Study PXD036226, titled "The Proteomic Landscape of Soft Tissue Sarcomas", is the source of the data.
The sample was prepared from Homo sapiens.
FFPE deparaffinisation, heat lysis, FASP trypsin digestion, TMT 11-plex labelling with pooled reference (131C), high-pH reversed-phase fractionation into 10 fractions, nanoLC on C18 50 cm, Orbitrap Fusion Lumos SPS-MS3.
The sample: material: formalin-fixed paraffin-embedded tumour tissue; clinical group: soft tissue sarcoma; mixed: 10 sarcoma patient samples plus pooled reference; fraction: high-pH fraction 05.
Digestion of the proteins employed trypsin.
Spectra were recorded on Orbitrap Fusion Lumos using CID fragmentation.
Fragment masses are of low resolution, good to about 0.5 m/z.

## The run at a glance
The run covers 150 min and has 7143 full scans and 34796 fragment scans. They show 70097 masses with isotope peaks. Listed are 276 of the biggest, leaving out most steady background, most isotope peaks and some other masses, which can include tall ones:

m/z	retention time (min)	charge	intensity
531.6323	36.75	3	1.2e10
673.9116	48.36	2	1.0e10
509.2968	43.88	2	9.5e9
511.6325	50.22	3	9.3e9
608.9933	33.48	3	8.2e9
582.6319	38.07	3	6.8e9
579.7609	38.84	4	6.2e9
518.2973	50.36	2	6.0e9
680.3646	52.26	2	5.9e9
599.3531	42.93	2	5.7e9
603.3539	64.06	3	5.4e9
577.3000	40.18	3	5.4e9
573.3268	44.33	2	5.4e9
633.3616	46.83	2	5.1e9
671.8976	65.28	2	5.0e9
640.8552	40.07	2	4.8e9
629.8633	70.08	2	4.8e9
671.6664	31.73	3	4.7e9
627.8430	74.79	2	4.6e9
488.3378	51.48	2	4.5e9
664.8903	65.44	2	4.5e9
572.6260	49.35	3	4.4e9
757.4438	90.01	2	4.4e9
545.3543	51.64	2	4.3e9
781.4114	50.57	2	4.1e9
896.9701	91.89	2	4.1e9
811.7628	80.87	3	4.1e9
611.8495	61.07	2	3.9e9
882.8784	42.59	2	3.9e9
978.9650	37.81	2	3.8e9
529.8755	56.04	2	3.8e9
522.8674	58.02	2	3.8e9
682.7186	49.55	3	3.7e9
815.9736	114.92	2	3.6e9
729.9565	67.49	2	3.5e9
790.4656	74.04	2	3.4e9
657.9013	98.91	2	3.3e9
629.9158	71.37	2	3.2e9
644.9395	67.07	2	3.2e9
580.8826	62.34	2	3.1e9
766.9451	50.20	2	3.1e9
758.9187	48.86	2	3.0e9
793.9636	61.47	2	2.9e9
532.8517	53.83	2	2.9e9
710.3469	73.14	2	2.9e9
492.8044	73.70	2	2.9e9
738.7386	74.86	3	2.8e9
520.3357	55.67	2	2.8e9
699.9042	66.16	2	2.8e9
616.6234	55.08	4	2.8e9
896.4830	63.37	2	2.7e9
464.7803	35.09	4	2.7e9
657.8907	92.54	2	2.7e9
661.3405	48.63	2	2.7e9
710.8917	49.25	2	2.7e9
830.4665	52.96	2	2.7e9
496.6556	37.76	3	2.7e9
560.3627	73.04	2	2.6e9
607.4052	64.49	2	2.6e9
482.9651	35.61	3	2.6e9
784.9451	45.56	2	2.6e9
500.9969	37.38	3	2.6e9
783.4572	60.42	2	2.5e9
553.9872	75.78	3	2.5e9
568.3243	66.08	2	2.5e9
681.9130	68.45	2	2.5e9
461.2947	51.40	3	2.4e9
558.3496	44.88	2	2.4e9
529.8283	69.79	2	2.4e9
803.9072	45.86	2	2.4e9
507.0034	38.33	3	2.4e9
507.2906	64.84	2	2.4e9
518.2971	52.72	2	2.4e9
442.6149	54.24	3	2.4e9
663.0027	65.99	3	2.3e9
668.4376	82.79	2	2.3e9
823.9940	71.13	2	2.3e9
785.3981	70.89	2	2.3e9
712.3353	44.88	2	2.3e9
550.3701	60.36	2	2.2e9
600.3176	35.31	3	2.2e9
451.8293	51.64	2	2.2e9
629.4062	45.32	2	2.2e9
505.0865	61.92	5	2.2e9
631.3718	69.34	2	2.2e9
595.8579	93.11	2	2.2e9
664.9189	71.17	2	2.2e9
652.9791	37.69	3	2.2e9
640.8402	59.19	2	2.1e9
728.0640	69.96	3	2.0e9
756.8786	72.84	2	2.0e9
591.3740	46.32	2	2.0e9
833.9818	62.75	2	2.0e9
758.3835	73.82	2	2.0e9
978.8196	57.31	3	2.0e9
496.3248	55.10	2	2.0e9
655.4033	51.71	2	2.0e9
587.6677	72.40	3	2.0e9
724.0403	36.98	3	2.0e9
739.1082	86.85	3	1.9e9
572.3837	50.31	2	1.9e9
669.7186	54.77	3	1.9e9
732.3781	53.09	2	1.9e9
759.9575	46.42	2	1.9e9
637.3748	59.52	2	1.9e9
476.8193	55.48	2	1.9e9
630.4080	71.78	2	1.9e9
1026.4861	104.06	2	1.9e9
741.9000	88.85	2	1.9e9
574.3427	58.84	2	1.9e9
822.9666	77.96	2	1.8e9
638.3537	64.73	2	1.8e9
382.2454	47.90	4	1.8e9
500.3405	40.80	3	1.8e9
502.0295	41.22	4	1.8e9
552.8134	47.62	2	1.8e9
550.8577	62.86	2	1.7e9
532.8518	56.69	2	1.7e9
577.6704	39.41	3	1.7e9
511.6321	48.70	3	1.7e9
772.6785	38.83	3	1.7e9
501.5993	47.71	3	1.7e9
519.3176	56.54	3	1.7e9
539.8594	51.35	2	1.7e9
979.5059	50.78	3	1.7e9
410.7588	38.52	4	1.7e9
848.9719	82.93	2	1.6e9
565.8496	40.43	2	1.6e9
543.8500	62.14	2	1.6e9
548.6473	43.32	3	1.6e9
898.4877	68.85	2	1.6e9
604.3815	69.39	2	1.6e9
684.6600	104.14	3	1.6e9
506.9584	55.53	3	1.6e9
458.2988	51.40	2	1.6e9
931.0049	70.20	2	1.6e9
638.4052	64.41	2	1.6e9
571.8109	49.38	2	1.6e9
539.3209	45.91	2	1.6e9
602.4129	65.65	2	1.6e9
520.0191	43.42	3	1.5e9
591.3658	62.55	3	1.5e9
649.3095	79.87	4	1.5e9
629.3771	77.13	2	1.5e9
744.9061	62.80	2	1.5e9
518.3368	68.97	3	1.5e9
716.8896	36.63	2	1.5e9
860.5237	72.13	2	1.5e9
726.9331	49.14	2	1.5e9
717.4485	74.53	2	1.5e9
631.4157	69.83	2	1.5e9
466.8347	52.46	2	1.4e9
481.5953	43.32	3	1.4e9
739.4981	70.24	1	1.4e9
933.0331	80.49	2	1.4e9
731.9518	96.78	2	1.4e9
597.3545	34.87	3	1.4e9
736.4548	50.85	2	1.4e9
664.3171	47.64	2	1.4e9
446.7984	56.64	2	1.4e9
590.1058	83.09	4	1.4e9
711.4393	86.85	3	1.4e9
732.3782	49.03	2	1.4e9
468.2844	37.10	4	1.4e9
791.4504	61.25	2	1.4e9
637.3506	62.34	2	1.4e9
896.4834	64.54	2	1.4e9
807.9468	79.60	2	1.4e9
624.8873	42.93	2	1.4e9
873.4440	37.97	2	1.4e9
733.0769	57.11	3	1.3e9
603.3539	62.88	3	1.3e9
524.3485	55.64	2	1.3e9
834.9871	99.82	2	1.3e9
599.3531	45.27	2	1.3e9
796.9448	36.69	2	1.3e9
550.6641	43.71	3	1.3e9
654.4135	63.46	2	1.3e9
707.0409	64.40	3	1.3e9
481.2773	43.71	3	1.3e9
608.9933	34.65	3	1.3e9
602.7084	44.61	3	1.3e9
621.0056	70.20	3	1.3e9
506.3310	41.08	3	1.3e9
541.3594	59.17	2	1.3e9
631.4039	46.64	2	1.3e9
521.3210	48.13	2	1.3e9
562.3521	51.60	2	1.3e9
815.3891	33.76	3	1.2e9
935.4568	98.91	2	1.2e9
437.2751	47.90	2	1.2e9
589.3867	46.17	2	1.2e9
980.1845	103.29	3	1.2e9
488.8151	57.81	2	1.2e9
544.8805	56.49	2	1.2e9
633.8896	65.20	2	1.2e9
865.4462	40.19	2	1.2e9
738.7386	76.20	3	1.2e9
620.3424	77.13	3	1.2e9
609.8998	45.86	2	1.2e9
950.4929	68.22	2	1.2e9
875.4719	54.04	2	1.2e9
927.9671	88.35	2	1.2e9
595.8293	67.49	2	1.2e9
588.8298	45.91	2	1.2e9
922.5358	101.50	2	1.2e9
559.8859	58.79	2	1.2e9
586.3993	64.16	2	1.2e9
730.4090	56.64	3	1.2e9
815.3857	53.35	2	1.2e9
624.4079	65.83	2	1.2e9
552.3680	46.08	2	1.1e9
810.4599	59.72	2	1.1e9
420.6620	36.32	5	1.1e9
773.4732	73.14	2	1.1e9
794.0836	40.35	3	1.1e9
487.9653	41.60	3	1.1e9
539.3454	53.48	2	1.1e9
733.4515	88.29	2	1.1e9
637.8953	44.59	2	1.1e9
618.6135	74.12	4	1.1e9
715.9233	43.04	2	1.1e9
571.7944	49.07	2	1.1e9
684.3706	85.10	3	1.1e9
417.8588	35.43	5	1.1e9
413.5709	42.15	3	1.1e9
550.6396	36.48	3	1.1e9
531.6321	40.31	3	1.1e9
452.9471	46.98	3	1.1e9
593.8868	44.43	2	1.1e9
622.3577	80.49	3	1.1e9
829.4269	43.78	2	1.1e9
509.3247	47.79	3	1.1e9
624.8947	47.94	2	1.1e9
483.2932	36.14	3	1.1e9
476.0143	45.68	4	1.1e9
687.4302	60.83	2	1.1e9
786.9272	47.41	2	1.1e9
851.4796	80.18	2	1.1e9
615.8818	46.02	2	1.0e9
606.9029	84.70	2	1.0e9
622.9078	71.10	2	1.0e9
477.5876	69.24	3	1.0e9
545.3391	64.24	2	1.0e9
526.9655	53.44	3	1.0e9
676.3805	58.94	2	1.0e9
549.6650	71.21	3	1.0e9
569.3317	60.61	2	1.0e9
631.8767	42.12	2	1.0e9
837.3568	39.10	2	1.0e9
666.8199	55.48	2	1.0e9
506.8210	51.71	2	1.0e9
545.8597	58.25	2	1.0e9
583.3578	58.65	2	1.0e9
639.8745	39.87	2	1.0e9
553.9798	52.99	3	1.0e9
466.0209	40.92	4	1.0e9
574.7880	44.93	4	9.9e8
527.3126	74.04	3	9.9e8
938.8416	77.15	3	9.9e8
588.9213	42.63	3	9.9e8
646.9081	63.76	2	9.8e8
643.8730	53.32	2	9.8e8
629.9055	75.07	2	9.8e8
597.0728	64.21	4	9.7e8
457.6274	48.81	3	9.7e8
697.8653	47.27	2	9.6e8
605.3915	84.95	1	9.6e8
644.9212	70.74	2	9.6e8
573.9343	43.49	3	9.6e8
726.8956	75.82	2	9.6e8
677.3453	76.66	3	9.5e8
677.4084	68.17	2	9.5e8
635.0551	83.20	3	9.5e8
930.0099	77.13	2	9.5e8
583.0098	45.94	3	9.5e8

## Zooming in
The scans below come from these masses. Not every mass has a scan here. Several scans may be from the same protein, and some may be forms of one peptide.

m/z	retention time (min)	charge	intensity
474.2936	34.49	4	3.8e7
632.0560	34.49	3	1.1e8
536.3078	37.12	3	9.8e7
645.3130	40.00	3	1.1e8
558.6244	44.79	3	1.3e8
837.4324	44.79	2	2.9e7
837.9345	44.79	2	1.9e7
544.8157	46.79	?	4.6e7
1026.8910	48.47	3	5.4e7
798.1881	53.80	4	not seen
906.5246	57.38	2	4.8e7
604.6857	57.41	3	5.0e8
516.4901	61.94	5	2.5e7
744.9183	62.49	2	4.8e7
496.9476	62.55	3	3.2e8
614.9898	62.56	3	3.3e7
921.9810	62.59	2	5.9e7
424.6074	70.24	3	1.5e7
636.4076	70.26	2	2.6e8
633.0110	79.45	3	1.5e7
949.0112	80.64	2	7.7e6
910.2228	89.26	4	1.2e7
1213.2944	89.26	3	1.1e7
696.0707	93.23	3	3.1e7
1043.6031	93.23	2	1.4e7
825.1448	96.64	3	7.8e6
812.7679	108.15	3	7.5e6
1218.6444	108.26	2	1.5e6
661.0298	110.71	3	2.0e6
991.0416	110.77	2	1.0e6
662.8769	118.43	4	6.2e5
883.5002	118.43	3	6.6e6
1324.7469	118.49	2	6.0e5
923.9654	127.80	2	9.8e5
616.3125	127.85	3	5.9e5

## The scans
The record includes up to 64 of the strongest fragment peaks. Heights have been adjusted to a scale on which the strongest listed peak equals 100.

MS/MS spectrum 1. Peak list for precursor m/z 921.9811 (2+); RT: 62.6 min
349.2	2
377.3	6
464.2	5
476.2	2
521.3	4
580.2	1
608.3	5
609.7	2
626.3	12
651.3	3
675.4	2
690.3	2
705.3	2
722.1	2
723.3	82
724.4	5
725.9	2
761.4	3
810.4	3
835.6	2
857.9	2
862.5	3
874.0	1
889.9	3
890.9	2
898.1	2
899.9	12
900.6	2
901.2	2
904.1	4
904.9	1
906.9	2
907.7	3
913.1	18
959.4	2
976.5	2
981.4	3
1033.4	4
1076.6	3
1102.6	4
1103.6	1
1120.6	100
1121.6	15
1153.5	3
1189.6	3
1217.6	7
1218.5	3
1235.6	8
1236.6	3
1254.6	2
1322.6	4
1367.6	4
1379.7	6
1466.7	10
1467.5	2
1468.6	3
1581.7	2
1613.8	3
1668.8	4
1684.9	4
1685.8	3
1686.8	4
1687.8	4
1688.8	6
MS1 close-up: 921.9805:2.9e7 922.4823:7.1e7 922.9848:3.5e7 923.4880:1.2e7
ID: [TMT6plex]-FSGSN[Deamidated]SGNTATLTISR
Reliability: 0.99
Source protein: Immunoglobulin lambda variable 3-9 (IGLV3-9, A0A075B6K5) (or a close relative)
Labelled peaks: b1+ (377.3) | b2+ (464.2) | y4+ (476.2) | b3+ (521.3) | b4+ (608.3) | b5-H2O+ (705.3) | b5+ (723.3) | b5+ 13C (724.4) | y7+ (761.4) | b6+ (810.4) | y8+ (862.5) | prec-H2O++ (913.1) | b8+ (981.4) | y10+ (1033.4) | y11-H2O+ (1102.6) | y11+ (1120.6) | y11+ 13C (1121.6) | b10+ (1153.5) | y12-H2O+ (1217.6) | y12-H2O+ 13C (1218.5) | y12+ (1235.6) | b11+ (1254.6) | y13+ (1322.6) | b12+ (1367.6) | y14+ (1379.7) | y15+ (1466.7) | y15+ 13C (1467.5) | b13+ (1468.6) | b14+ (1581.7) | b15+ (1668.8)

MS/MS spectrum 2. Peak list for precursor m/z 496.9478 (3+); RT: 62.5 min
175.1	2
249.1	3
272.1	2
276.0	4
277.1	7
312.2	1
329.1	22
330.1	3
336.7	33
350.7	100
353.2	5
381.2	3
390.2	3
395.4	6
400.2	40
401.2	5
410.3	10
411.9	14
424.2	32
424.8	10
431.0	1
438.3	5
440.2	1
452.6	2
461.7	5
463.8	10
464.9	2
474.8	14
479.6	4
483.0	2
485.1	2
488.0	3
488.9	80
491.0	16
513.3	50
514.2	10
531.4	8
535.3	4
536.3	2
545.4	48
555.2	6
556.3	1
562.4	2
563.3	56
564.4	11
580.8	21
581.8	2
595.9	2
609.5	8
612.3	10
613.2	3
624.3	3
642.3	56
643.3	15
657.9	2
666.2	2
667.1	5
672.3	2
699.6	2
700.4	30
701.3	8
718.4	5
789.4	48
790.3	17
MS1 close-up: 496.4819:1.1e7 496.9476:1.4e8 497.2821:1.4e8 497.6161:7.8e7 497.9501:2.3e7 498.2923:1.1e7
ID: [TMT6plex]-LGYHFELAGPR
Reliability: 0.99
Source protein: Leiomodin-1 (LMOD1, P29536)
Labelled peaks: y2+ (272.1) | y3+ (329.1) | b4++ (350.7) | y7++ (395.4) | y4+ or b2+ (400.2) | b5++ (424.2) | y8++ (463.8) | b6++ (488.9) | prec-H2O+++ (491.0) | y5+ (513.3) | y5+ 13C (514.2) | a3+ (535.3) | y9++ or b7++ (545.4) | b3+ (563.3) | b3+ 13C (564.4) | b8++ (580.8) | b9++ (609.5) | y6-H2O+ (624.3) | y6+ (642.3) | y6+ 13C (643.3) | b10++ (657.9) | b4+ (700.4) | b4+ 13C (701.3) | y7+ (789.4) | y7+ 13C (790.3)

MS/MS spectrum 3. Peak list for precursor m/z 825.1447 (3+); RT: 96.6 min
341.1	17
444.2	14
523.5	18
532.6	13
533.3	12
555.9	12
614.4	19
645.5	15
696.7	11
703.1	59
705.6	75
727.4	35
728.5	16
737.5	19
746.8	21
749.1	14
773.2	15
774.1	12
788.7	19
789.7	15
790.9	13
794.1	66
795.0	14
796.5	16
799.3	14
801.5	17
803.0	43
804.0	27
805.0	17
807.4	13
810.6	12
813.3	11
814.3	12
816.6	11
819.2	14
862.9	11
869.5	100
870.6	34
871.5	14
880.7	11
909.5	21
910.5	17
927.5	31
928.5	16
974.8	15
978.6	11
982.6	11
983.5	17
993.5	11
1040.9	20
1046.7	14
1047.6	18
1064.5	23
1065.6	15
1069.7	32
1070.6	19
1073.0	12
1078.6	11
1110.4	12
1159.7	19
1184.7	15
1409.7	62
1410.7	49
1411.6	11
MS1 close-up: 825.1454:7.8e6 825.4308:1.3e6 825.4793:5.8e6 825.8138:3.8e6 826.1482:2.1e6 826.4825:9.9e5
ID: [TMT6plex]-VDAVLVTHPGADSLPGLNSLLR
Reliability: 0.99
Source protein: Microtubule-associated protein 1S (MAP1S, Q66K74)
Labelled peaks: b2+ (444.2) | b4+ (614.4) | b11++ (645.5) | b12++ (703.1) | y14++ (705.6) | b5+ (727.4) | b5+ 13C (728.5) | b13-H2O++ (737.5) | b14-H2O++ (794.1) | b14++ (803.0) | prec-H2O+++ (819.2) | y8+ (869.5) | y8+ 13C (870.6) | b7-H2O+ (909.5) | b7+ (927.5) | b7+ 13C (928.5) | y9+ (982.6) | b18++ (993.5) | y10+ (1069.7) | y10+ 13C (1070.6) | y21++ (1073.0) | y11+ (1184.7) | y14+ (1409.7) | y14+ 13C (1410.7)

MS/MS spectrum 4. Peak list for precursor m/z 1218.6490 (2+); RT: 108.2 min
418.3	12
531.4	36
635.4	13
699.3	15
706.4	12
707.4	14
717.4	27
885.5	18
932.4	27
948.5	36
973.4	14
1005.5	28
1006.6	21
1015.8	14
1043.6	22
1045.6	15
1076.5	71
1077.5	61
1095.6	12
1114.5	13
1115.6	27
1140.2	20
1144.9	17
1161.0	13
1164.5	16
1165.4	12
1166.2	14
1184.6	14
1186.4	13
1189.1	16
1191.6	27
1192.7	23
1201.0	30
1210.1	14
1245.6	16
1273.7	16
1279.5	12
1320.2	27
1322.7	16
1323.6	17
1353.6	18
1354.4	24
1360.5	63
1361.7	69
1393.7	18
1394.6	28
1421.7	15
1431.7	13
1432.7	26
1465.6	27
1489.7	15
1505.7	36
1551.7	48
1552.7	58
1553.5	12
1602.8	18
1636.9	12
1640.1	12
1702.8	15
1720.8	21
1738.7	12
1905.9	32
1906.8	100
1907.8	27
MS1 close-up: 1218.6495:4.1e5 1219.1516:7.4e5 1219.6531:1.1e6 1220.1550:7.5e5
ID: [TMT6plex]-TSLPAWSAAMDAGLEAMQK[TMT6plex]
Reliability: 0.99
Source protein: Triokinase/FMN cyclase (TKFC, Q3LXA3)
Labelled peaks: b2+ (418.3) | b3+ (531.4) | y3+ (635.4) | b5+ (699.3) | y4+ (706.4) | b6+ (885.5) | y6+ (948.5) | y7+ (1005.5) | y7+ 13C (1006.6) | b8+ (1043.6) | y8+ (1076.5) | y8+ 13C (1077.5) | b9+ (1114.5) | y9+ (1191.6) | y9+ 13C (1192.7) | b10+ (1245.6) | y10+ (1322.7) | b11+ (1360.5) | y11+ (1393.7) | b12+ (1431.7) | y13+ (1551.7) | y13+ 13C (1552.7) | a15+ (1702.8) | y14-NH3+ (1720.8) | y16+ (1905.9)

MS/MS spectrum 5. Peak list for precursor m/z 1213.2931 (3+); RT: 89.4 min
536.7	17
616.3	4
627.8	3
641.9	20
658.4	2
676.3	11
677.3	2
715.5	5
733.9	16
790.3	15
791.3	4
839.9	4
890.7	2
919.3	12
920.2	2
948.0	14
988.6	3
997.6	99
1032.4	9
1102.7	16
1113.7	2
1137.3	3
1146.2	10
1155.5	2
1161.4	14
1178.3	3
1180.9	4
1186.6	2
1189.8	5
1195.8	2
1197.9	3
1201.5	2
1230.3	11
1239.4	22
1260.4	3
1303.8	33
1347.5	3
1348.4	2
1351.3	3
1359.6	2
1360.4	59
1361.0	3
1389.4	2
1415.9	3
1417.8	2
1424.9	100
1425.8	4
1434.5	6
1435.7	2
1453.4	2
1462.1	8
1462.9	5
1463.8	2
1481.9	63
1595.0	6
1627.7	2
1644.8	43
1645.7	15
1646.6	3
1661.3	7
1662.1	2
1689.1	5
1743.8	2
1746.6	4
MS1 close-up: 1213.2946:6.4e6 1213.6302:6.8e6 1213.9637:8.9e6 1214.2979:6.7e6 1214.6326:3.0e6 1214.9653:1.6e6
ID: [TMT6plex]-SPSDVK[TMT6plex]PLPSPDTDVPLSSVEIENPETSDQ
Reliability: 0.99
Source protein: Glycophorin-A (GYPA, P02724)
Labelled peaks: b6++ (536.7) | b4+ (616.3) | b8++ (641.9) | y6+ (676.3) | y6+ 13C (677.3) | b5+ (715.5) | b10++ (733.9) | y7+ (790.3) | y7+ 13C (791.3) | b12++ (839.9) | y8+ (919.3) | y8+ 13C (920.2) | b14++ (948.0) | b15-H2O++ (988.6) | b15++ (997.6) | y9+ (1032.4) | b17++ (1102.7) | b18++ (1146.2) | y10+ (1161.4) | b19++ (1189.8) | b20-H2O++ (1230.3) | b20++ (1239.4) | y11+ (1260.4) | b21++ (1303.8) | y12+ (1347.5) | y12+ 13C (1348.4) | b22-H2O++ (1351.3) | b22++ (1360.4) | b23-H2O++ (1415.9) | b23++ (1424.9) | y13+ (1434.5) | y13+ 13C (1435.7) | y25++ (1462.1) | b24++ (1481.9) | b26++ (1595.0) | y15+ (1644.8) | y15+ 13C (1645.7) | y29++ (1661.3) | b28++ (1689.1) | y16+ (1743.8) | b29++ (1746.6)

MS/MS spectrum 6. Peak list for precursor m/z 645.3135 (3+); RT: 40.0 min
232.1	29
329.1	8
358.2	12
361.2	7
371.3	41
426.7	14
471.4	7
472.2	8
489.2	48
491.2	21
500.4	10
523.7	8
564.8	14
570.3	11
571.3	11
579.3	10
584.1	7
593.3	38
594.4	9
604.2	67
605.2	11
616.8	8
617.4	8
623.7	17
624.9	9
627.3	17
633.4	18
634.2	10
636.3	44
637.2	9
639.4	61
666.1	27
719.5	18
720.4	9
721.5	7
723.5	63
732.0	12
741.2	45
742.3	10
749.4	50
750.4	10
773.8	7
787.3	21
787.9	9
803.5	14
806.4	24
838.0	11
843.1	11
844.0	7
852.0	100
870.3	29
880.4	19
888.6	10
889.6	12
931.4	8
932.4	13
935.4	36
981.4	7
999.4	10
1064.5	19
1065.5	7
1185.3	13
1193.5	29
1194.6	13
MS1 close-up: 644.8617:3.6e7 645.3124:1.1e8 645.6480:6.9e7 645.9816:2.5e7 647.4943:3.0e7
ID: not identified

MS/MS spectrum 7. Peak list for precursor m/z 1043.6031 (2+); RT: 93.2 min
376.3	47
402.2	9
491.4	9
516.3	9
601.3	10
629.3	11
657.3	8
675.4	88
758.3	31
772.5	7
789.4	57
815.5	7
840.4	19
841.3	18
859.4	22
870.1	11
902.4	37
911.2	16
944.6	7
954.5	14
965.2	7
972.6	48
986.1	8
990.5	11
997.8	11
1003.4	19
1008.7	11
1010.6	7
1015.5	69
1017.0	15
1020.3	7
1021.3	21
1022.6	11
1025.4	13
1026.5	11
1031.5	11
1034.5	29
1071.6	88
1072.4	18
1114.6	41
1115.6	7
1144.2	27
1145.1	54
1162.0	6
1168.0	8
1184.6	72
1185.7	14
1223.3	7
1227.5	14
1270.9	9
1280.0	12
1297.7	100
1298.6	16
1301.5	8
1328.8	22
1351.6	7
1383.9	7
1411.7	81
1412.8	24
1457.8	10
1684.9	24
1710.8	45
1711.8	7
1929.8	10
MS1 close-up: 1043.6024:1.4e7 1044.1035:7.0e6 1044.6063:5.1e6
ID: [TMT6plex]-GDNLETLVLLNPSDK[TMT6plex]
Reliability: 0.99
Source protein: Microtubule-associated protein 1S (MAP1S, Q66K74)
Labelled peaks: y1+ (376.3) | b2+ (402.2) | y2+ (491.4) | b3+ (516.3) | a4+ (601.3) | b4+ (629.3) | y4-H2O+ (657.3) | y4+ (675.4) | b5+ (758.3) | y5-NH3+ (772.5) | y5+ (789.4) | b6+ (859.4) | y6+ (902.4) | a7+ (944.6) | b7-H2O+ (954.5) | b7+ (972.6) | y7+ (1015.5) | prec-H2O++ (1034.5) | b8+ (1071.6) | b8+ 13C (1072.4) | y8+ (1114.6) | y8+ 13C (1115.6) | b9+ (1184.6) | b9+ 13C (1185.7) | b10+ (1297.7) | b10+ 13C (1298.6) | y10+ (1328.8) | a11+ (1383.9) | b11+ (1411.7) | b11+ 13C (1412.8) | y11+ (1457.8) | y13+ (1684.9) | b14+ (1710.8) | b14+ 13C (1711.8)

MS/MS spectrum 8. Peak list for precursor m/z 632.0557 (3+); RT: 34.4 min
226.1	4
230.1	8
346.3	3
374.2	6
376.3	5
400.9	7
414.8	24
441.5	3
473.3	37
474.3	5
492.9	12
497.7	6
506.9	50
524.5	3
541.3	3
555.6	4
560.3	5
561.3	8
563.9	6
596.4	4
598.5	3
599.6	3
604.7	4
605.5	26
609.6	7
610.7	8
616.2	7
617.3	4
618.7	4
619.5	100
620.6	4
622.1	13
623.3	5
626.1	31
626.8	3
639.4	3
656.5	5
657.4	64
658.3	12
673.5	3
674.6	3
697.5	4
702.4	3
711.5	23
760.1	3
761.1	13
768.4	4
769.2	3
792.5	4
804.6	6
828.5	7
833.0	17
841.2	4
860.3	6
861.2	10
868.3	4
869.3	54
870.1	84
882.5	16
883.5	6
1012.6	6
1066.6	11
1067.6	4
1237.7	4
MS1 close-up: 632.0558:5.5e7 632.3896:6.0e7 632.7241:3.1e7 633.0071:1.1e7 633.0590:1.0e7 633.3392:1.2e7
ID: [TMT6plex]-GSPK[TMT6plex]PSPQPSPK[TMT6plex]
Reliability: 0.99
Source protein: Leiomodin-1 (LMOD1, P29536)
Labelled peaks: a2+ (346.3) | b2+ (374.2) | y1+ (376.3) | b4++ (414.8) | y2+ (473.3) | y2+ 13C (474.3) | b6++ (506.9) | y3+ (560.3) | b8-H2O++ or b8-NH3++ (610.7) | b8++ (619.5) | prec-H2O+++ (626.1) | y4-H2O+ (639.4) | y4+ (657.4) | y4+ 13C (658.3) | b10++ (711.5) | b11++ (760.1) | y10++ (761.1) | y5-NH3+ (768.4) | y11++ (804.6) | b4+ (828.5) | y6+ (882.5) | y6+ 13C (883.5) | b6+ (1012.6) | y8+ (1066.6) | y8+ 13C (1067.6) | b8+ (1237.7)

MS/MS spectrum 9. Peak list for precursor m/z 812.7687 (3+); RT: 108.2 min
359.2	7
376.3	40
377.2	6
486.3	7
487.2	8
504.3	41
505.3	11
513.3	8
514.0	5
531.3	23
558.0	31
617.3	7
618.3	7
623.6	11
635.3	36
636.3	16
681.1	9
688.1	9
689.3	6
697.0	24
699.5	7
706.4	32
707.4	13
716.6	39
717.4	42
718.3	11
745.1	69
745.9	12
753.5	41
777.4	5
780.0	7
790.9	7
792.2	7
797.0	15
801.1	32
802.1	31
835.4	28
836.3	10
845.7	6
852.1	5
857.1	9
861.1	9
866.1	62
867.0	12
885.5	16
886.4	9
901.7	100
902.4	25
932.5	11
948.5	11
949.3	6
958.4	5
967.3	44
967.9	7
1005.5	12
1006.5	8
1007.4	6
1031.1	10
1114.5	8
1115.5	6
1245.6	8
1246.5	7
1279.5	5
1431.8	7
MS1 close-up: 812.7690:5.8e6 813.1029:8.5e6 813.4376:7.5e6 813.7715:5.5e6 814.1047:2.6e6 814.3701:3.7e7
Same neutral mass as scan 4, at another charge and at about the same time. Shared peaks include scan 4's b6+, b9+, b10+, b12+, y3+, y4+, y6+ and y7+.
ID: [TMT6plex]-TSLPAWSAAMDAGLEAMQK[TMT6plex]
Reliability: 0.99
Source protein: Triokinase/FMN cyclase (TKFC, Q3LXA3)
Labelled peaks: y1-NH3+ (359.2) | y1+ (376.3) | y1+ 13C (377.2) | y2-H2O+ (486.3) | y2-NH3+ or b7++ (487.2) | y2+ (504.3) | y2+ 13C (505.3) | b3-H2O+ (513.3) | b3+ (531.3) | b9++ (558.0) | y3-H2O+ (617.3) | y3-NH3+ (618.3) | b10++ (623.6) | y3+ (635.3) | y3+ 13C (636.3) | b11++ (681.1) | b5+ (699.5) | y4+ (706.4) | y4+ 13C (707.4) | b12++ (716.6) | b13++ (745.1) | b14++ (801.1) | y5+ (835.4) | y5+ 13C (836.3) | b15-H2O++ (857.1) | b15++ (866.1) | b6+ (885.5) | b6+ 13C (886.4) | b16++ (901.7) | y6+ (948.5) | y6+ 13C (949.3) | b17++ (967.3) | y7+ (1005.5) | y7+ 13C (1006.5) | b18++ (1031.1) | b9+ (1114.5) | b9+ 13C (1115.5) | b10+ (1245.6) | b10+ 13C (1246.5) | b12+ (1431.8)

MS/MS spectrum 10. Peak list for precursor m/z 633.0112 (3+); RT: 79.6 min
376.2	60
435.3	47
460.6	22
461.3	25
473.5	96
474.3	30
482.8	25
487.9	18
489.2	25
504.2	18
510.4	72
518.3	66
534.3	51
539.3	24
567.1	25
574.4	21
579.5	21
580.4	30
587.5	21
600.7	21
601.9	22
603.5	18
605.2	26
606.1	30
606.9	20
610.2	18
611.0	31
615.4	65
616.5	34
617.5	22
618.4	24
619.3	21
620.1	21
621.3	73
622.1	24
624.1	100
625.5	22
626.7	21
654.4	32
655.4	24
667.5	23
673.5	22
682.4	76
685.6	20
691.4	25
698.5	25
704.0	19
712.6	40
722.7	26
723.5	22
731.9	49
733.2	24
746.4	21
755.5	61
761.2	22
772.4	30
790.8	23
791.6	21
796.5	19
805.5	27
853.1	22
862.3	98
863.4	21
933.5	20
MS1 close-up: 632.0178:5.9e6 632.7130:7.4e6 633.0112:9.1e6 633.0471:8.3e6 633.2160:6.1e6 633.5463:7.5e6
ID: [TMT6plex]-FQSVESGAN[Deamidated]NVVFIR
Reliability: 0.45
Other contenders: [TMT6plex]-FQSVESGANN[Deamidated]VVFIR (0.40); something else (0.15)
The doubt is over which residue is modified.
Source protein: THUMP domain-containing protein 1 (THUMPD1, Q9NXG2)
Labelled peaks under the best match: y3+ (435.3) | b7++ (482.8) | b8++ (518.3) | y4+ (534.3) | y10++ (539.3) | b3-H2O+ (574.4) | y5-H2O+ (615.4) | y5-H2O+ 13C (616.5) | b4-H2O+ or b11-H2O++ (673.5) | b11++ (682.4) | b4+ (691.4) | b12++ (731.9) | y14++ (761.2) | b13++ (805.5) | b14++ or y7+ (862.3) | y8+ (933.5)

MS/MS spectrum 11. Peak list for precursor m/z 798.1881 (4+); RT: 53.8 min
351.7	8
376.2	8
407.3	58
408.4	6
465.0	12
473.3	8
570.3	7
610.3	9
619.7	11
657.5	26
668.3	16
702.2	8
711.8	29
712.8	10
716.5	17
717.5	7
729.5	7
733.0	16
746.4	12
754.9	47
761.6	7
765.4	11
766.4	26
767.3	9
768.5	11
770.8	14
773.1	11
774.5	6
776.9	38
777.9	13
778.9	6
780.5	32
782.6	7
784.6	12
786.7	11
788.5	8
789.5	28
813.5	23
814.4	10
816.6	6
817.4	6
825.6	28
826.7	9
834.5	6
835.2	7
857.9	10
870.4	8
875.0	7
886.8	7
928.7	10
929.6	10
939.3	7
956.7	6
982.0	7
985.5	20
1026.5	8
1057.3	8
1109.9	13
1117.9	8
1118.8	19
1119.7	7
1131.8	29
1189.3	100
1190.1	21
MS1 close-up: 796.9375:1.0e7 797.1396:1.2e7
ID: [TMT6plex]-K[TMT6plex]N[Deamidated]DK[TMT6plex]EAAGEGPALYEDPPDQK[TMT6plex]
Reliability: 0.95
Source protein: DNA repair nuclease/redox regulator APEX1 (APEX1, P27695)
Labelled peaks: b2++ (351.7) | y1+ (376.2) | y5++ (407.3) | y6++ (465.0) | b13+++ (657.5) | b14+++ (711.8) | y4+ (716.5) | y4+ 13C (717.5) | b15+++ (754.9) | a3+ (789.5) | y5+ (813.5) | y5+ 13C (814.4) | b9++ (816.6) | b17+++ (825.6) | y6+ (928.7) | b13++ (985.5) | b15++ (1131.8) | b16++ (1189.3)

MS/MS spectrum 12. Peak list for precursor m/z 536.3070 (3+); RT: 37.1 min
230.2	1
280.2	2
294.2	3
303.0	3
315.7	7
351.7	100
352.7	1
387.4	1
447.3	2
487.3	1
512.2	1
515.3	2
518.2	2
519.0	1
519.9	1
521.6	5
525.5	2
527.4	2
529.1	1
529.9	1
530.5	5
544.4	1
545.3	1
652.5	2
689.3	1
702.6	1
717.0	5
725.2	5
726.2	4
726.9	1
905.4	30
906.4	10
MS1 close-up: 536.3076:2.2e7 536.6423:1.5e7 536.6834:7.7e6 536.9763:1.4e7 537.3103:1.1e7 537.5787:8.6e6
ID: [TMT6plex]-K[TMT6plex]N[Deamidated]AGFTPQER
Reliability: 0.99
Source protein: DNA repair nuclease/redox regulator APEX1 (APEX1, P27695)
Labelled peaks: b1++ (294.2) | y5++ (315.7) | b2++ (351.7) | prec-H2O+++ (530.5) | b8++ (652.5) | b9++ (717.0) | y8+ (905.4) | y8+ 13C (906.4)

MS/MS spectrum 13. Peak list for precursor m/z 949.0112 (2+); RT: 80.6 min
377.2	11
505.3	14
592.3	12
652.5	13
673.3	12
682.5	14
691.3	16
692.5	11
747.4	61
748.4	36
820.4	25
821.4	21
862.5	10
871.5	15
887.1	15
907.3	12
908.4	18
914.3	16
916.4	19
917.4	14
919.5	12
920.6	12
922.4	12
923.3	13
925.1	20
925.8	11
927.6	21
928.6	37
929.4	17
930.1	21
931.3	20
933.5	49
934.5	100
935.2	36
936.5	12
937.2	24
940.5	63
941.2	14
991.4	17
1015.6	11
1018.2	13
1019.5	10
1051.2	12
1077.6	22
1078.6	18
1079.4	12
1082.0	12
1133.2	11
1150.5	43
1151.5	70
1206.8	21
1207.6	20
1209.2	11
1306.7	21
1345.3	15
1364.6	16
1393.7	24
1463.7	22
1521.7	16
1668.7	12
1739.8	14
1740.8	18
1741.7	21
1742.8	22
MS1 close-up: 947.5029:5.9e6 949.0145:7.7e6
ID: [TMT6plex]-FQSVESGAN[Deamidated]NVVFIR
Reliability: 0.99
Source protein: THUMP domain-containing protein 1 (THUMPD1, Q9NXG2)
Labelled peaks: b1+ (377.2) | b2+ (505.3) | b3+ (592.3) | b4-H2O+ (673.3) | b4+ (691.3) | y6+ (747.4) | y6+ 13C (748.4) | b5+ (820.4) | y7+ (862.5) | b6+ (907.3) | y8+ (933.5) | a7+ (936.5) | y10+ (1077.6) | y10+ 13C (1078.6) | b9+ (1150.5)

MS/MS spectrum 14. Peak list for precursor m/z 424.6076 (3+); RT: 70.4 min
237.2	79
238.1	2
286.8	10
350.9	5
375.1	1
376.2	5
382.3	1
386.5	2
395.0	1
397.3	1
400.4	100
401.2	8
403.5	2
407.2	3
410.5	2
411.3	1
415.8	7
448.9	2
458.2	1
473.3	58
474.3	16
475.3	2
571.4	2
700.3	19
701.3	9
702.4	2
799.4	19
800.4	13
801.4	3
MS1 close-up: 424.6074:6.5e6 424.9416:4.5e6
ID: [TMT6plex]-DLLEVPK[TMT6plex]
Reliability: 0.99
Source protein: Leiomodin-1 (LMOD1, P29536)
Labelled peaks: y2++ (237.2) | y3++ (286.8) | y1+ (376.2) | b5++ (400.4) | b6++ (448.9) | b2+ (458.2) | y2+ (473.3) | y2+ 13C (474.3) | b4+ (700.3) | b5+ (799.4)

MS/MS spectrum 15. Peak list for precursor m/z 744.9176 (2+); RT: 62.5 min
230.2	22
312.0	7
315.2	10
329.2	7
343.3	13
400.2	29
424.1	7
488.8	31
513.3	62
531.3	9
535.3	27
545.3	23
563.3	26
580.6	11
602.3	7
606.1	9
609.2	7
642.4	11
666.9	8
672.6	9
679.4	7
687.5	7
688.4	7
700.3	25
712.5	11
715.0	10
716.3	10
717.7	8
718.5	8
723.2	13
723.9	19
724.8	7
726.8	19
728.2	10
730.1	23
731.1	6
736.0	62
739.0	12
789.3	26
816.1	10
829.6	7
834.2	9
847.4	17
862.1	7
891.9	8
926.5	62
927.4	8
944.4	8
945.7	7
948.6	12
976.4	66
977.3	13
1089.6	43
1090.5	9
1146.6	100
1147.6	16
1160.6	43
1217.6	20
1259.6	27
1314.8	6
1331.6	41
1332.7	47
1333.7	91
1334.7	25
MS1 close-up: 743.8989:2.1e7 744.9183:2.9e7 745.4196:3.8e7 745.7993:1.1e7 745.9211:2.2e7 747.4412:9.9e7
The same neutral mass as scan 2, in a different charge state and at about the same time. Recurring here: that scan's b3+, b4+, b6++, b9++, y3+, y5+, y6+ and y7+.
ID: [TMT6plex]-LGYHFELAGPR
Reliability: 0.99
Source protein: Leiomodin-1 (LMOD1, P29536)
Labelled peaks: y3-NH3+ (312.0) | a1+ (315.2) | y3+ (329.2) | b1+ (343.3) | y4+ or b2+ (400.2) | b6++ (488.8) | y5+ (513.3) | a3+ (535.3) | b3+ (563.3) | b9++ (609.2) | y6+ (642.4) | b4+ (700.3) | prec-H2O++ (736.0) | y7+ (789.3) | b5-H2O+ (829.6) | b5+ (847.4) | y8+ (926.5) | y8+ 13C (927.4) | b6+ (976.4) | b6+ 13C (977.3) | y9+ or b7+ (1089.6) | y10+ (1146.6) | y10+ 13C (1147.6) | b8+ (1160.6) | b9+ (1217.6) | b10+ (1314.8)

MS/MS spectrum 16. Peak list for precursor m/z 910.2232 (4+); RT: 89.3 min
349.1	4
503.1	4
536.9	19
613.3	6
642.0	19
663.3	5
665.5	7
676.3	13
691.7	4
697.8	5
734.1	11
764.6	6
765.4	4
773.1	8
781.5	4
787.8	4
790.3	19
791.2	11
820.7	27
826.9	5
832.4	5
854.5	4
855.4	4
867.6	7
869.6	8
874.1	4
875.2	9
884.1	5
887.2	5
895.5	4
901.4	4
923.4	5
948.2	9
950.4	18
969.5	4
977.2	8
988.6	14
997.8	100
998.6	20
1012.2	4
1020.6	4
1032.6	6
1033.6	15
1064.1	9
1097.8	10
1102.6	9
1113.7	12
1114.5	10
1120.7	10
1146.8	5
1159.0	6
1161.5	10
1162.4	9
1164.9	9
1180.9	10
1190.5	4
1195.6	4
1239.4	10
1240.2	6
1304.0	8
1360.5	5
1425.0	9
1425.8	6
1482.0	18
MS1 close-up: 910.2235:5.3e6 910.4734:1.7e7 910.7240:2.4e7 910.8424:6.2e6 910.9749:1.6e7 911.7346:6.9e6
Same neutral mass as scan 5, in a different charge state and at about the same time. Shared peaks include scan 5's b21++, b22++, b23++, b24++, y6+, y7+, y9+ and y10+.
ID: [TMT6plex]-SPSDVK[TMT6plex]PLPSPDTDVPLSSVEIENPETSDQ
Reliability: 0.90
Source protein: Glycophorin-A (GYPA, P02724)
Labelled peaks: y3+ (349.1) | b6++ (536.9) | b8++ (642.0) | y6+ (676.3) | b10++ (734.1) | y7+ (790.3) | y7+ 13C (791.2) | y8-H2O+ (901.4) | b14++ (948.2) | b15-H2O++ (988.6) | b15++ (997.8) | y9+ (1032.6) | b17++ (1102.6) | y10+ (1161.5) | y10+ 13C (1162.4) | b19-H2O++ (1180.9) | b20++ (1239.4) | b21++ (1304.0) | b22++ (1360.5) | b23++ (1425.0) | b24++ (1482.0)

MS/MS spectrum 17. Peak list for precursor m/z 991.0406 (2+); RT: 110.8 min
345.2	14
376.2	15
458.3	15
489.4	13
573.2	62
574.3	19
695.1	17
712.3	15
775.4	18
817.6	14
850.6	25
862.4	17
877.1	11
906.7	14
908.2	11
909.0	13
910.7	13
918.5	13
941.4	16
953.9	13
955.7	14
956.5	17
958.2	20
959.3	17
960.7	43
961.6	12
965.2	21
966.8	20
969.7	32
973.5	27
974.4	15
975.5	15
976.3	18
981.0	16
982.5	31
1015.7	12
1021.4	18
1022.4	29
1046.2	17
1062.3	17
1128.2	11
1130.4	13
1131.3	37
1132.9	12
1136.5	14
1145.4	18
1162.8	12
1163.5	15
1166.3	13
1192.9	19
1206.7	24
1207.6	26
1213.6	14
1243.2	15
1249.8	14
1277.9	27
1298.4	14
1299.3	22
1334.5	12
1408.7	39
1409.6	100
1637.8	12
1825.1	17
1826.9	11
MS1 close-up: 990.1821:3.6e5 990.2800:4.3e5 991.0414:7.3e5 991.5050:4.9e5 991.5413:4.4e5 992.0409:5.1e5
ID: [TMT6plex]-DLN[Deamidated]SDMDSILASLK[TMT6plex]
Reliability: 0.99
Source protein: Trifunctional enzyme subunit alpha, mitochondrial (HADHA, P40939)
Labelled peaks: b1+ (345.2) | y1+ (376.2) | b2+ (458.3) | y2+ (489.4) | b3+ (573.2) | b3+ 13C (574.3) | b5+ (775.4) | y7+ (960.7) | y7+ 13C (961.6) | prec-H2O++ (982.5) | b7+ (1021.4) | y9+ (1206.7) | b10+ (1334.5) | y11+ (1408.7)

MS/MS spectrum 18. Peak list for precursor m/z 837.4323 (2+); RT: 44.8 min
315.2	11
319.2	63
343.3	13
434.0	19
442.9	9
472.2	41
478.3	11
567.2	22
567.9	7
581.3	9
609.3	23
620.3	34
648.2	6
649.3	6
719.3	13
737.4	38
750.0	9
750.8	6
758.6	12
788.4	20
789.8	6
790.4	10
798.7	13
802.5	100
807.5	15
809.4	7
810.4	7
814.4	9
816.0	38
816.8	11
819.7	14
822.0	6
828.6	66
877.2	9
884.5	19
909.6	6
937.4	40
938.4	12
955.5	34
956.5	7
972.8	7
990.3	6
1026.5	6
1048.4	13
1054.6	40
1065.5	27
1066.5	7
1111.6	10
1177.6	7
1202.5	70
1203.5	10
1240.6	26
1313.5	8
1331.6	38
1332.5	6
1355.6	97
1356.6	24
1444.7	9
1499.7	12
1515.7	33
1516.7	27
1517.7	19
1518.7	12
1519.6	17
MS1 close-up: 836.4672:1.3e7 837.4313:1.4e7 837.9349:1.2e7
ID: [TMT6plex]-LEHQFAVGEDSGR
Reliability: 0.99
Source protein: Lysosomal alpha-mannosidase (MAN2B1, O00754)
Labelled peaks: a1+ (315.2) | y3+ (319.2) | b1+ (343.3) | y4+ (434.0) | b2+ (472.2) | b6++ (478.3) | a3+ (581.3) | b3+ (609.3) | y6+ (620.3) | y7+ (719.3) | b4+ (737.4) | y8+ (790.4) | prec-H2O++ (828.6) | b5+ (884.5) | y9+ (937.4) | y9+ 13C (938.4) | b6+ (955.5) | b6+ 13C (956.5) | y10-NH3+ (1048.4) | b7+ (1054.6) | y10+ (1065.5) | y10+ 13C (1066.5) | b8+ (1111.6) | y11+ (1202.5) | y11+ 13C (1203.5) | b9+ (1240.6) | y12-H2O+ (1313.5) | y12+ (1331.6) | y12+ 13C (1332.5) | b10+ (1355.6) | b10+ 13C (1356.6) | b12+ (1499.7)

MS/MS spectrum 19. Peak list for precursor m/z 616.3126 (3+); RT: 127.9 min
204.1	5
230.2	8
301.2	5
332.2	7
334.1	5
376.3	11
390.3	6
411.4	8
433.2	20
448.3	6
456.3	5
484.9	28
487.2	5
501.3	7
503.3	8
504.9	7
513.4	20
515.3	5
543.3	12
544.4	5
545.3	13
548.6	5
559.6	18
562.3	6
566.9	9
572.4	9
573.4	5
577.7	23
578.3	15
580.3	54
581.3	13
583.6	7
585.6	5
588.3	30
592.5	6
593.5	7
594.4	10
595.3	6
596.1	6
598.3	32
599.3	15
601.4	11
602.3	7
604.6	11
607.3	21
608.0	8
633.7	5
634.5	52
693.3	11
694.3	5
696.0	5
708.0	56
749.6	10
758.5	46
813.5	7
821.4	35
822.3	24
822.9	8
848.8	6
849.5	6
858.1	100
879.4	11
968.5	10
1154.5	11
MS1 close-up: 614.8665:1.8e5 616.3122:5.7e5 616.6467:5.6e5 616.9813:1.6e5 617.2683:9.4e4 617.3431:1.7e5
ID: [TMT6plex]-YAEDIFGELFTQAN
Reliability: 0.99
Source protein: Actin-binding protein WASF2 (WASF2, Q9Y6W5)
Labelled peaks: y2+ (204.1) | y3+ (332.2) | y4+ (433.2) | b6++ (484.9) | b7++ (513.4) | y5-H2O+ (562.3) | b8++ (577.7) | y5+ (580.3) | y5+ 13C (581.3) | b9++ (634.5) | y6+ (693.3) | y6+ 13C (694.3) | b10++ (708.0) | b11-H2O++ (749.6) | b11++ (758.5) | b12-H2O++ (813.5) | b5+ (821.4) | b13++ (858.1) | y8+ (879.4) | b6+ (968.5) | b8+ (1154.5)

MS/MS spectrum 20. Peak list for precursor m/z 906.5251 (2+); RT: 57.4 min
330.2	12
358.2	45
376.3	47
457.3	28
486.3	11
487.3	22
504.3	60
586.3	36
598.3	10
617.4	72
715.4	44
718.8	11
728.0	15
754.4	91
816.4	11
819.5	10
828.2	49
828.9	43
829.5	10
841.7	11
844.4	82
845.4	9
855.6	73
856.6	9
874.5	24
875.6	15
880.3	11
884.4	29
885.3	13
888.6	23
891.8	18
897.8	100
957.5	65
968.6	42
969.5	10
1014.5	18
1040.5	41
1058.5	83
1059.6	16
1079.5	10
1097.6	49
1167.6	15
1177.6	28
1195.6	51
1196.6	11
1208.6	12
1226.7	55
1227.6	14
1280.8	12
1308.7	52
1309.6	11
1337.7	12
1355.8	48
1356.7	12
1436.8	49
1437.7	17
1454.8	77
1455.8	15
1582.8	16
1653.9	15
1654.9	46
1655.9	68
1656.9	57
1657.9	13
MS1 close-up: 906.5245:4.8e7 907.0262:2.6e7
ID: [TMT6plex]-QVEEELTHLQK[TMT6plex]
Reliability: 0.99
Source protein: Isoform 2 of Tropomyosin alpha-4 chain (TPM4, P67936-2)
Labelled peaks: a1+ (330.2) | b1+ (358.2) | y1+ (376.3) | b2+ (457.3) | y2-H2O+ (486.3) | y2-NH3+ (487.3) | y2+ (504.3) | b3+ (586.3) | b8++ (598.3) | y3+ (617.4) | b4+ (715.4) | b10++ or y10-H2O++ (718.8) | y10++ (728.0) | y4+ (754.4) | a5+ (816.4) | b5+ (844.4) | b5+ 13C (845.4) | y5+ (855.6) | y5+ 13C (856.6) | prec-H2O++ (897.8) | b6+ (957.5) | y6+ (968.6) | y6+ 13C (969.5) | b7-H2O+ (1040.5) | b7+ (1058.5) | b7+ 13C (1059.6) | y7+ (1097.6) | a8+ (1167.6) | b8-H2O+ (1177.6) | b8+ (1195.6) | b8+ 13C (1196.6) | y8-H2O+ (1208.6) | y8+ (1226.7) | y8+ 13C (1227.6) | b9+ (1308.7) | b9+ 13C (1309.6) | y9-H2O+ (1337.7) | y9+ (1355.8) | y9+ 13C (1356.7) | b10+ (1436.8) | b10+ 13C (1437.7) | y10+ (1454.8) | y10+ 13C (1455.8)

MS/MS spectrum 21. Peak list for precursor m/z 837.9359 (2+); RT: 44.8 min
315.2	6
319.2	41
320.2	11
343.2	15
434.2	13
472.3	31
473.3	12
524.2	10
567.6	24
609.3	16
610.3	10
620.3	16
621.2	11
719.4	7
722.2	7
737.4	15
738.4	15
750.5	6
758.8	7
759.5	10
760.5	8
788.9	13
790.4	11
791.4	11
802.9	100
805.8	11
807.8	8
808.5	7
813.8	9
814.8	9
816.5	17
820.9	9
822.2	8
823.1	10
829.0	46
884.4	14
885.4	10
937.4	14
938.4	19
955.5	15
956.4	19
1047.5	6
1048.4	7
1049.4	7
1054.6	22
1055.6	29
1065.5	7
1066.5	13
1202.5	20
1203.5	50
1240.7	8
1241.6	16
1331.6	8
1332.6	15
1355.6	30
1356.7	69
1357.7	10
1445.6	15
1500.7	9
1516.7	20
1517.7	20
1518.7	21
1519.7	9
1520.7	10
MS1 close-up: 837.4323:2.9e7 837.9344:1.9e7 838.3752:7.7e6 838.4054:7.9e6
ID: [TMT6plex]-LEHQFAVGEDSGR isolated at M+1
Reliability: 0.99
Source protein: Lysosomal alpha-mannosidase (MAN2B1, O00754)
Labelled peaks: a1+ (315.2) | y3+ (319.2) | b1+ (343.2) | y4+ (434.2) | b2+ (472.3) | b2+ 13C (473.3) | b3+ (609.3) | y6+ (620.3) | b4+ (737.4) | b12++ (750.5) | y8+ (790.4) | b5+ (884.4) | y9+ (937.4) | b6-NH3+ (938.4) | b6+ (955.5) | y10-H2O+ (1047.5) | y10-NH3+ (1048.4) | b7+ (1054.6) | y10+ (1065.5) | y11+ (1202.5) | b9+ (1240.7) | y12+ (1331.6) | b10+ (1355.6)

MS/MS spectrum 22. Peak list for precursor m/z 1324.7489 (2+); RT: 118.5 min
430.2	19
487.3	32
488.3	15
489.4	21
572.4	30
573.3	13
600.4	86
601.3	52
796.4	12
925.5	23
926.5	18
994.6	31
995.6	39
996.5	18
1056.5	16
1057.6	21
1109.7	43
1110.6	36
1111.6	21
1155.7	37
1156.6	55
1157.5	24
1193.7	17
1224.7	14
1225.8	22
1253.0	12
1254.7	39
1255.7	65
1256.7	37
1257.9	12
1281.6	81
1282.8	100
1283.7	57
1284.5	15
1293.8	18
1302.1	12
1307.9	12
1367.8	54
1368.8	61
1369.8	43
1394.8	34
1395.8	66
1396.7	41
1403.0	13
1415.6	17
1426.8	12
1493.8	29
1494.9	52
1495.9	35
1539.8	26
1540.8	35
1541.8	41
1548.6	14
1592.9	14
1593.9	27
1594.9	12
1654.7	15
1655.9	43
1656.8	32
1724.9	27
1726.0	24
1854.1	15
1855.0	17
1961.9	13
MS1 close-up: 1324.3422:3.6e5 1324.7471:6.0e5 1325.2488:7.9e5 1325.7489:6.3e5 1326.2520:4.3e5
ID: [TMT6plex]-AEGIPVEMVVIGDDSAFTVLK[TMT6plex]
Reliability: 0.99
Source protein: Triokinase/FMN cyclase (TKFC, Q3LXA3)
Labelled peaks: b2+ (430.2) | b3+ (487.3) | y2+ (489.4) | a4+ (572.4) | b4+ (600.4) | b6+ (796.4) | b7+ (925.5) | y7+ (994.6) | b8+ (1056.5) | y8+ (1109.7) | y8+ 13C (1110.6) | b9+ (1155.7) | y9+ (1224.7) | b10+ (1254.7) | y10+ (1281.6) | b11+ (1367.8) | y11+ (1394.8) | y12+ (1493.8) | b13+ (1539.8) | y13+ (1592.9) | b14+ (1654.7)

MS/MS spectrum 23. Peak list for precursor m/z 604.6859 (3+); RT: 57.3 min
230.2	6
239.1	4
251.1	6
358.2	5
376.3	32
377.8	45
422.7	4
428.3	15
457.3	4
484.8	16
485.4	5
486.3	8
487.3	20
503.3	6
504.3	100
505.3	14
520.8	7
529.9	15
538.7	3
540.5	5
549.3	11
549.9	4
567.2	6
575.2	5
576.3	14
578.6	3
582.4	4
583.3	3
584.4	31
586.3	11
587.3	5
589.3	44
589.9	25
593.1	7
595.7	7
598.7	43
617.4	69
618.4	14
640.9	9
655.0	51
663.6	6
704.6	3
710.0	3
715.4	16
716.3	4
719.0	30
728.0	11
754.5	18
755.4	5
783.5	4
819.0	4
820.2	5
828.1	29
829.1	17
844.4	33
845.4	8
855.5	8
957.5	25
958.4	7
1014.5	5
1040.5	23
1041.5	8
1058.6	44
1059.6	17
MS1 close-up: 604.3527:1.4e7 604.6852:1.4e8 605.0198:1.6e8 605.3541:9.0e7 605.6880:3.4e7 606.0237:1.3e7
Same neutral mass as scan 20, at another charge and at about the same time. Recurring here: that scan's b6+, b7+, y1+, y2+, y3+, y4+, y5+ and y10++.
ID: [TMT6plex]-QVEEELTHLQK[TMT6plex]
Reliability: 0.99
Source protein: Isoform 2 of Tropomyosin alpha-4 chain (TPM4, P67936-2)
Labelled peaks: b1+ (358.2) | y1+ (376.3) | y4++ (377.8) | b5++ (422.7) | y5++ (428.3) | b2+ (457.3) | y6++ (484.8) | y2-H2O+ (486.3) | y2-NH3+ (487.3) | y2+ (504.3) | y2+ 13C (505.3) | b7-H2O++ (520.8) | b7++ (529.9) | y7++ (549.3) | b3+ (586.3) | b3+ 13C (587.3) | b8-H2O++ (589.3) | y3+ (617.4) | y3+ 13C (618.4) | b9++ (655.0) | b4+ (715.4) | b4+ 13C (716.3) | b10++ or y10-H2O++ (719.0) | y10++ (728.0) | y4+ (754.5) | y4+ 13C (755.4) | b5+ (844.4) | b5+ 13C (845.4) | y5+ (855.5) | b6+ (957.5) | b6+ 13C (958.4) | b7-H2O+ (1040.5) | b7-H2O+ 13C (1041.5) | b7+ (1058.6) | b7+ 13C (1059.6)

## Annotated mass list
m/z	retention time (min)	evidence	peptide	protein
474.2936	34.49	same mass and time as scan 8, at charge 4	[TMT6plex]-GSPK[TMT6plex]PSPQPSPK[TMT6plex]	LMOD1
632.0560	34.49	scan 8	[TMT6plex]-GSPK[TMT6plex]PSPQPSPK[TMT6plex]	LMOD1
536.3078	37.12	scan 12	[TMT6plex]-K[TMT6plex]N[Deamidated]AGFTPQER	APEX1
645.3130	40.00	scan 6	unassigned	-
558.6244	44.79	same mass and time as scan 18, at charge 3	[TMT6plex]-LEHQFAVGEDSGR	MAN2B1
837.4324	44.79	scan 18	[TMT6plex]-LEHQFAVGEDSGR	MAN2B1
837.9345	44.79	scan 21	[TMT6plex]-LEHQFAVGEDSGR isolated at M+1	MAN2B1
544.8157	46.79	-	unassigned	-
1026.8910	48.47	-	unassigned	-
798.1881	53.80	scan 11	[TMT6plex]-K[TMT6plex]N[Deamidated]DK[TMT6plex]EAAGEGPALYEDPPDQK[TMT6plex]	APEX1
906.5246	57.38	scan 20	[TMT6plex]-QVEEELTHLQK[TMT6plex]	TPM4
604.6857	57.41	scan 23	[TMT6plex]-QVEEELTHLQK[TMT6plex]	TPM4
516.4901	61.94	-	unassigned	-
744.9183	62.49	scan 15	[TMT6plex]-LGYHFELAGPR	LMOD1
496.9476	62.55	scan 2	[TMT6plex]-LGYHFELAGPR	LMOD1
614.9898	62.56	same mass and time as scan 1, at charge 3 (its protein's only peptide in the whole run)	[TMT6plex]-FSGSN[Deamidated]SGNTATLTISR	IGLV3-9 (or a close relative) (rests on one peptide)
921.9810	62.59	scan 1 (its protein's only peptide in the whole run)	[TMT6plex]-FSGSN[Deamidated]SGNTATLTISR	IGLV3-9 (or a close relative) (rests on one peptide)
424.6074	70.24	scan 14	[TMT6plex]-DLLEVPK[TMT6plex]	LMOD1
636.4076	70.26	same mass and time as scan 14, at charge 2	[TMT6plex]-DLLEVPK[TMT6plex]	LMOD1
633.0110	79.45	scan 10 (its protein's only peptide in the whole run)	[TMT6plex]-FQSVESGAN[Deamidated]NVVFIR (site uncertain)	THUMPD1 (rests on one peptide)
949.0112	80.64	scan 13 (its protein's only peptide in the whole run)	[TMT6plex]-FQSVESGAN[Deamidated]NVVFIR	THUMPD1 (rests on one peptide)
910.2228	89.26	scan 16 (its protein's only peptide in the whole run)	[TMT6plex]-SPSDVK[TMT6plex]PLPSPDTDVPLSSVEIENPETSDQ	GYPA (rests on one peptide)
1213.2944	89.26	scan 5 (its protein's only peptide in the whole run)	[TMT6plex]-SPSDVK[TMT6plex]PLPSPDTDVPLSSVEIENPETSDQ	GYPA (rests on one peptide)
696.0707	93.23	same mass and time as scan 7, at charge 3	[TMT6plex]-GDNLETLVLLNPSDK[TMT6plex]	MAP1S
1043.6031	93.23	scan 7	[TMT6plex]-GDNLETLVLLNPSDK[TMT6plex]	MAP1S
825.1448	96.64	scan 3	[TMT6plex]-VDAVLVTHPGADSLPGLNSLLR	MAP1S
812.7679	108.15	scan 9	[TMT6plex]-TSLPAWSAAMDAGLEAMQK[TMT6plex]	TKFC
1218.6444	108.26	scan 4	[TMT6plex]-TSLPAWSAAMDAGLEAMQK[TMT6plex]	TKFC
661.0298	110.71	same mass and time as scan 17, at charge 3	[TMT6plex]-DLN[Deamidated]SDMDSILASLK[TMT6plex]	HADHA
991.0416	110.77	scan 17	[TMT6plex]-DLN[Deamidated]SDMDSILASLK[TMT6plex]	HADHA
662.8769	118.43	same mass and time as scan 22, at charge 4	[TMT6plex]-AEGIPVEMVVIGDDSAFTVLK[TMT6plex]	TKFC
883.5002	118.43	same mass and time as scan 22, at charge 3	[TMT6plex]-AEGIPVEMVVIGDDSAFTVLK[TMT6plex]	TKFC
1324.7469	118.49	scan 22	[TMT6plex]-AEGIPVEMVVIGDDSAFTVLK[TMT6plex]	TKFC
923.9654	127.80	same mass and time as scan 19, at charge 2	[TMT6plex]-YAEDIFGELFTQAN	WASF2
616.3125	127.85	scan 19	[TMT6plex]-YAEDIFGELFTQAN	WASF2

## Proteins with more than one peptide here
- Scans 2, 8, 14 and 15: 3 peptides of Leiomodin-1 (LMOD1, P29536). These scans cover residues 450-460, 494-500 and 507-518 of its 600 residues.
- Scans 3 and 7: 2 peptides of Microtubule-associated protein 1S (MAP1S, Q66K74). These scans cover residues 82-96 and 285-306 of its 1059 residues.
- Scans 4, 9 and 22: 2 peptides of Triokinase/FMN cyclase (TKFC, Q3LXA3). These scans cover residues 127-147 and 466-484 of its 575 residues.
- Scans 11 and 12: 2 peptides of DNA repair nuclease/redox regulator APEX1 (APEX1, P27695). These scans cover residues 32-52 and 228-237 of its 318 residues.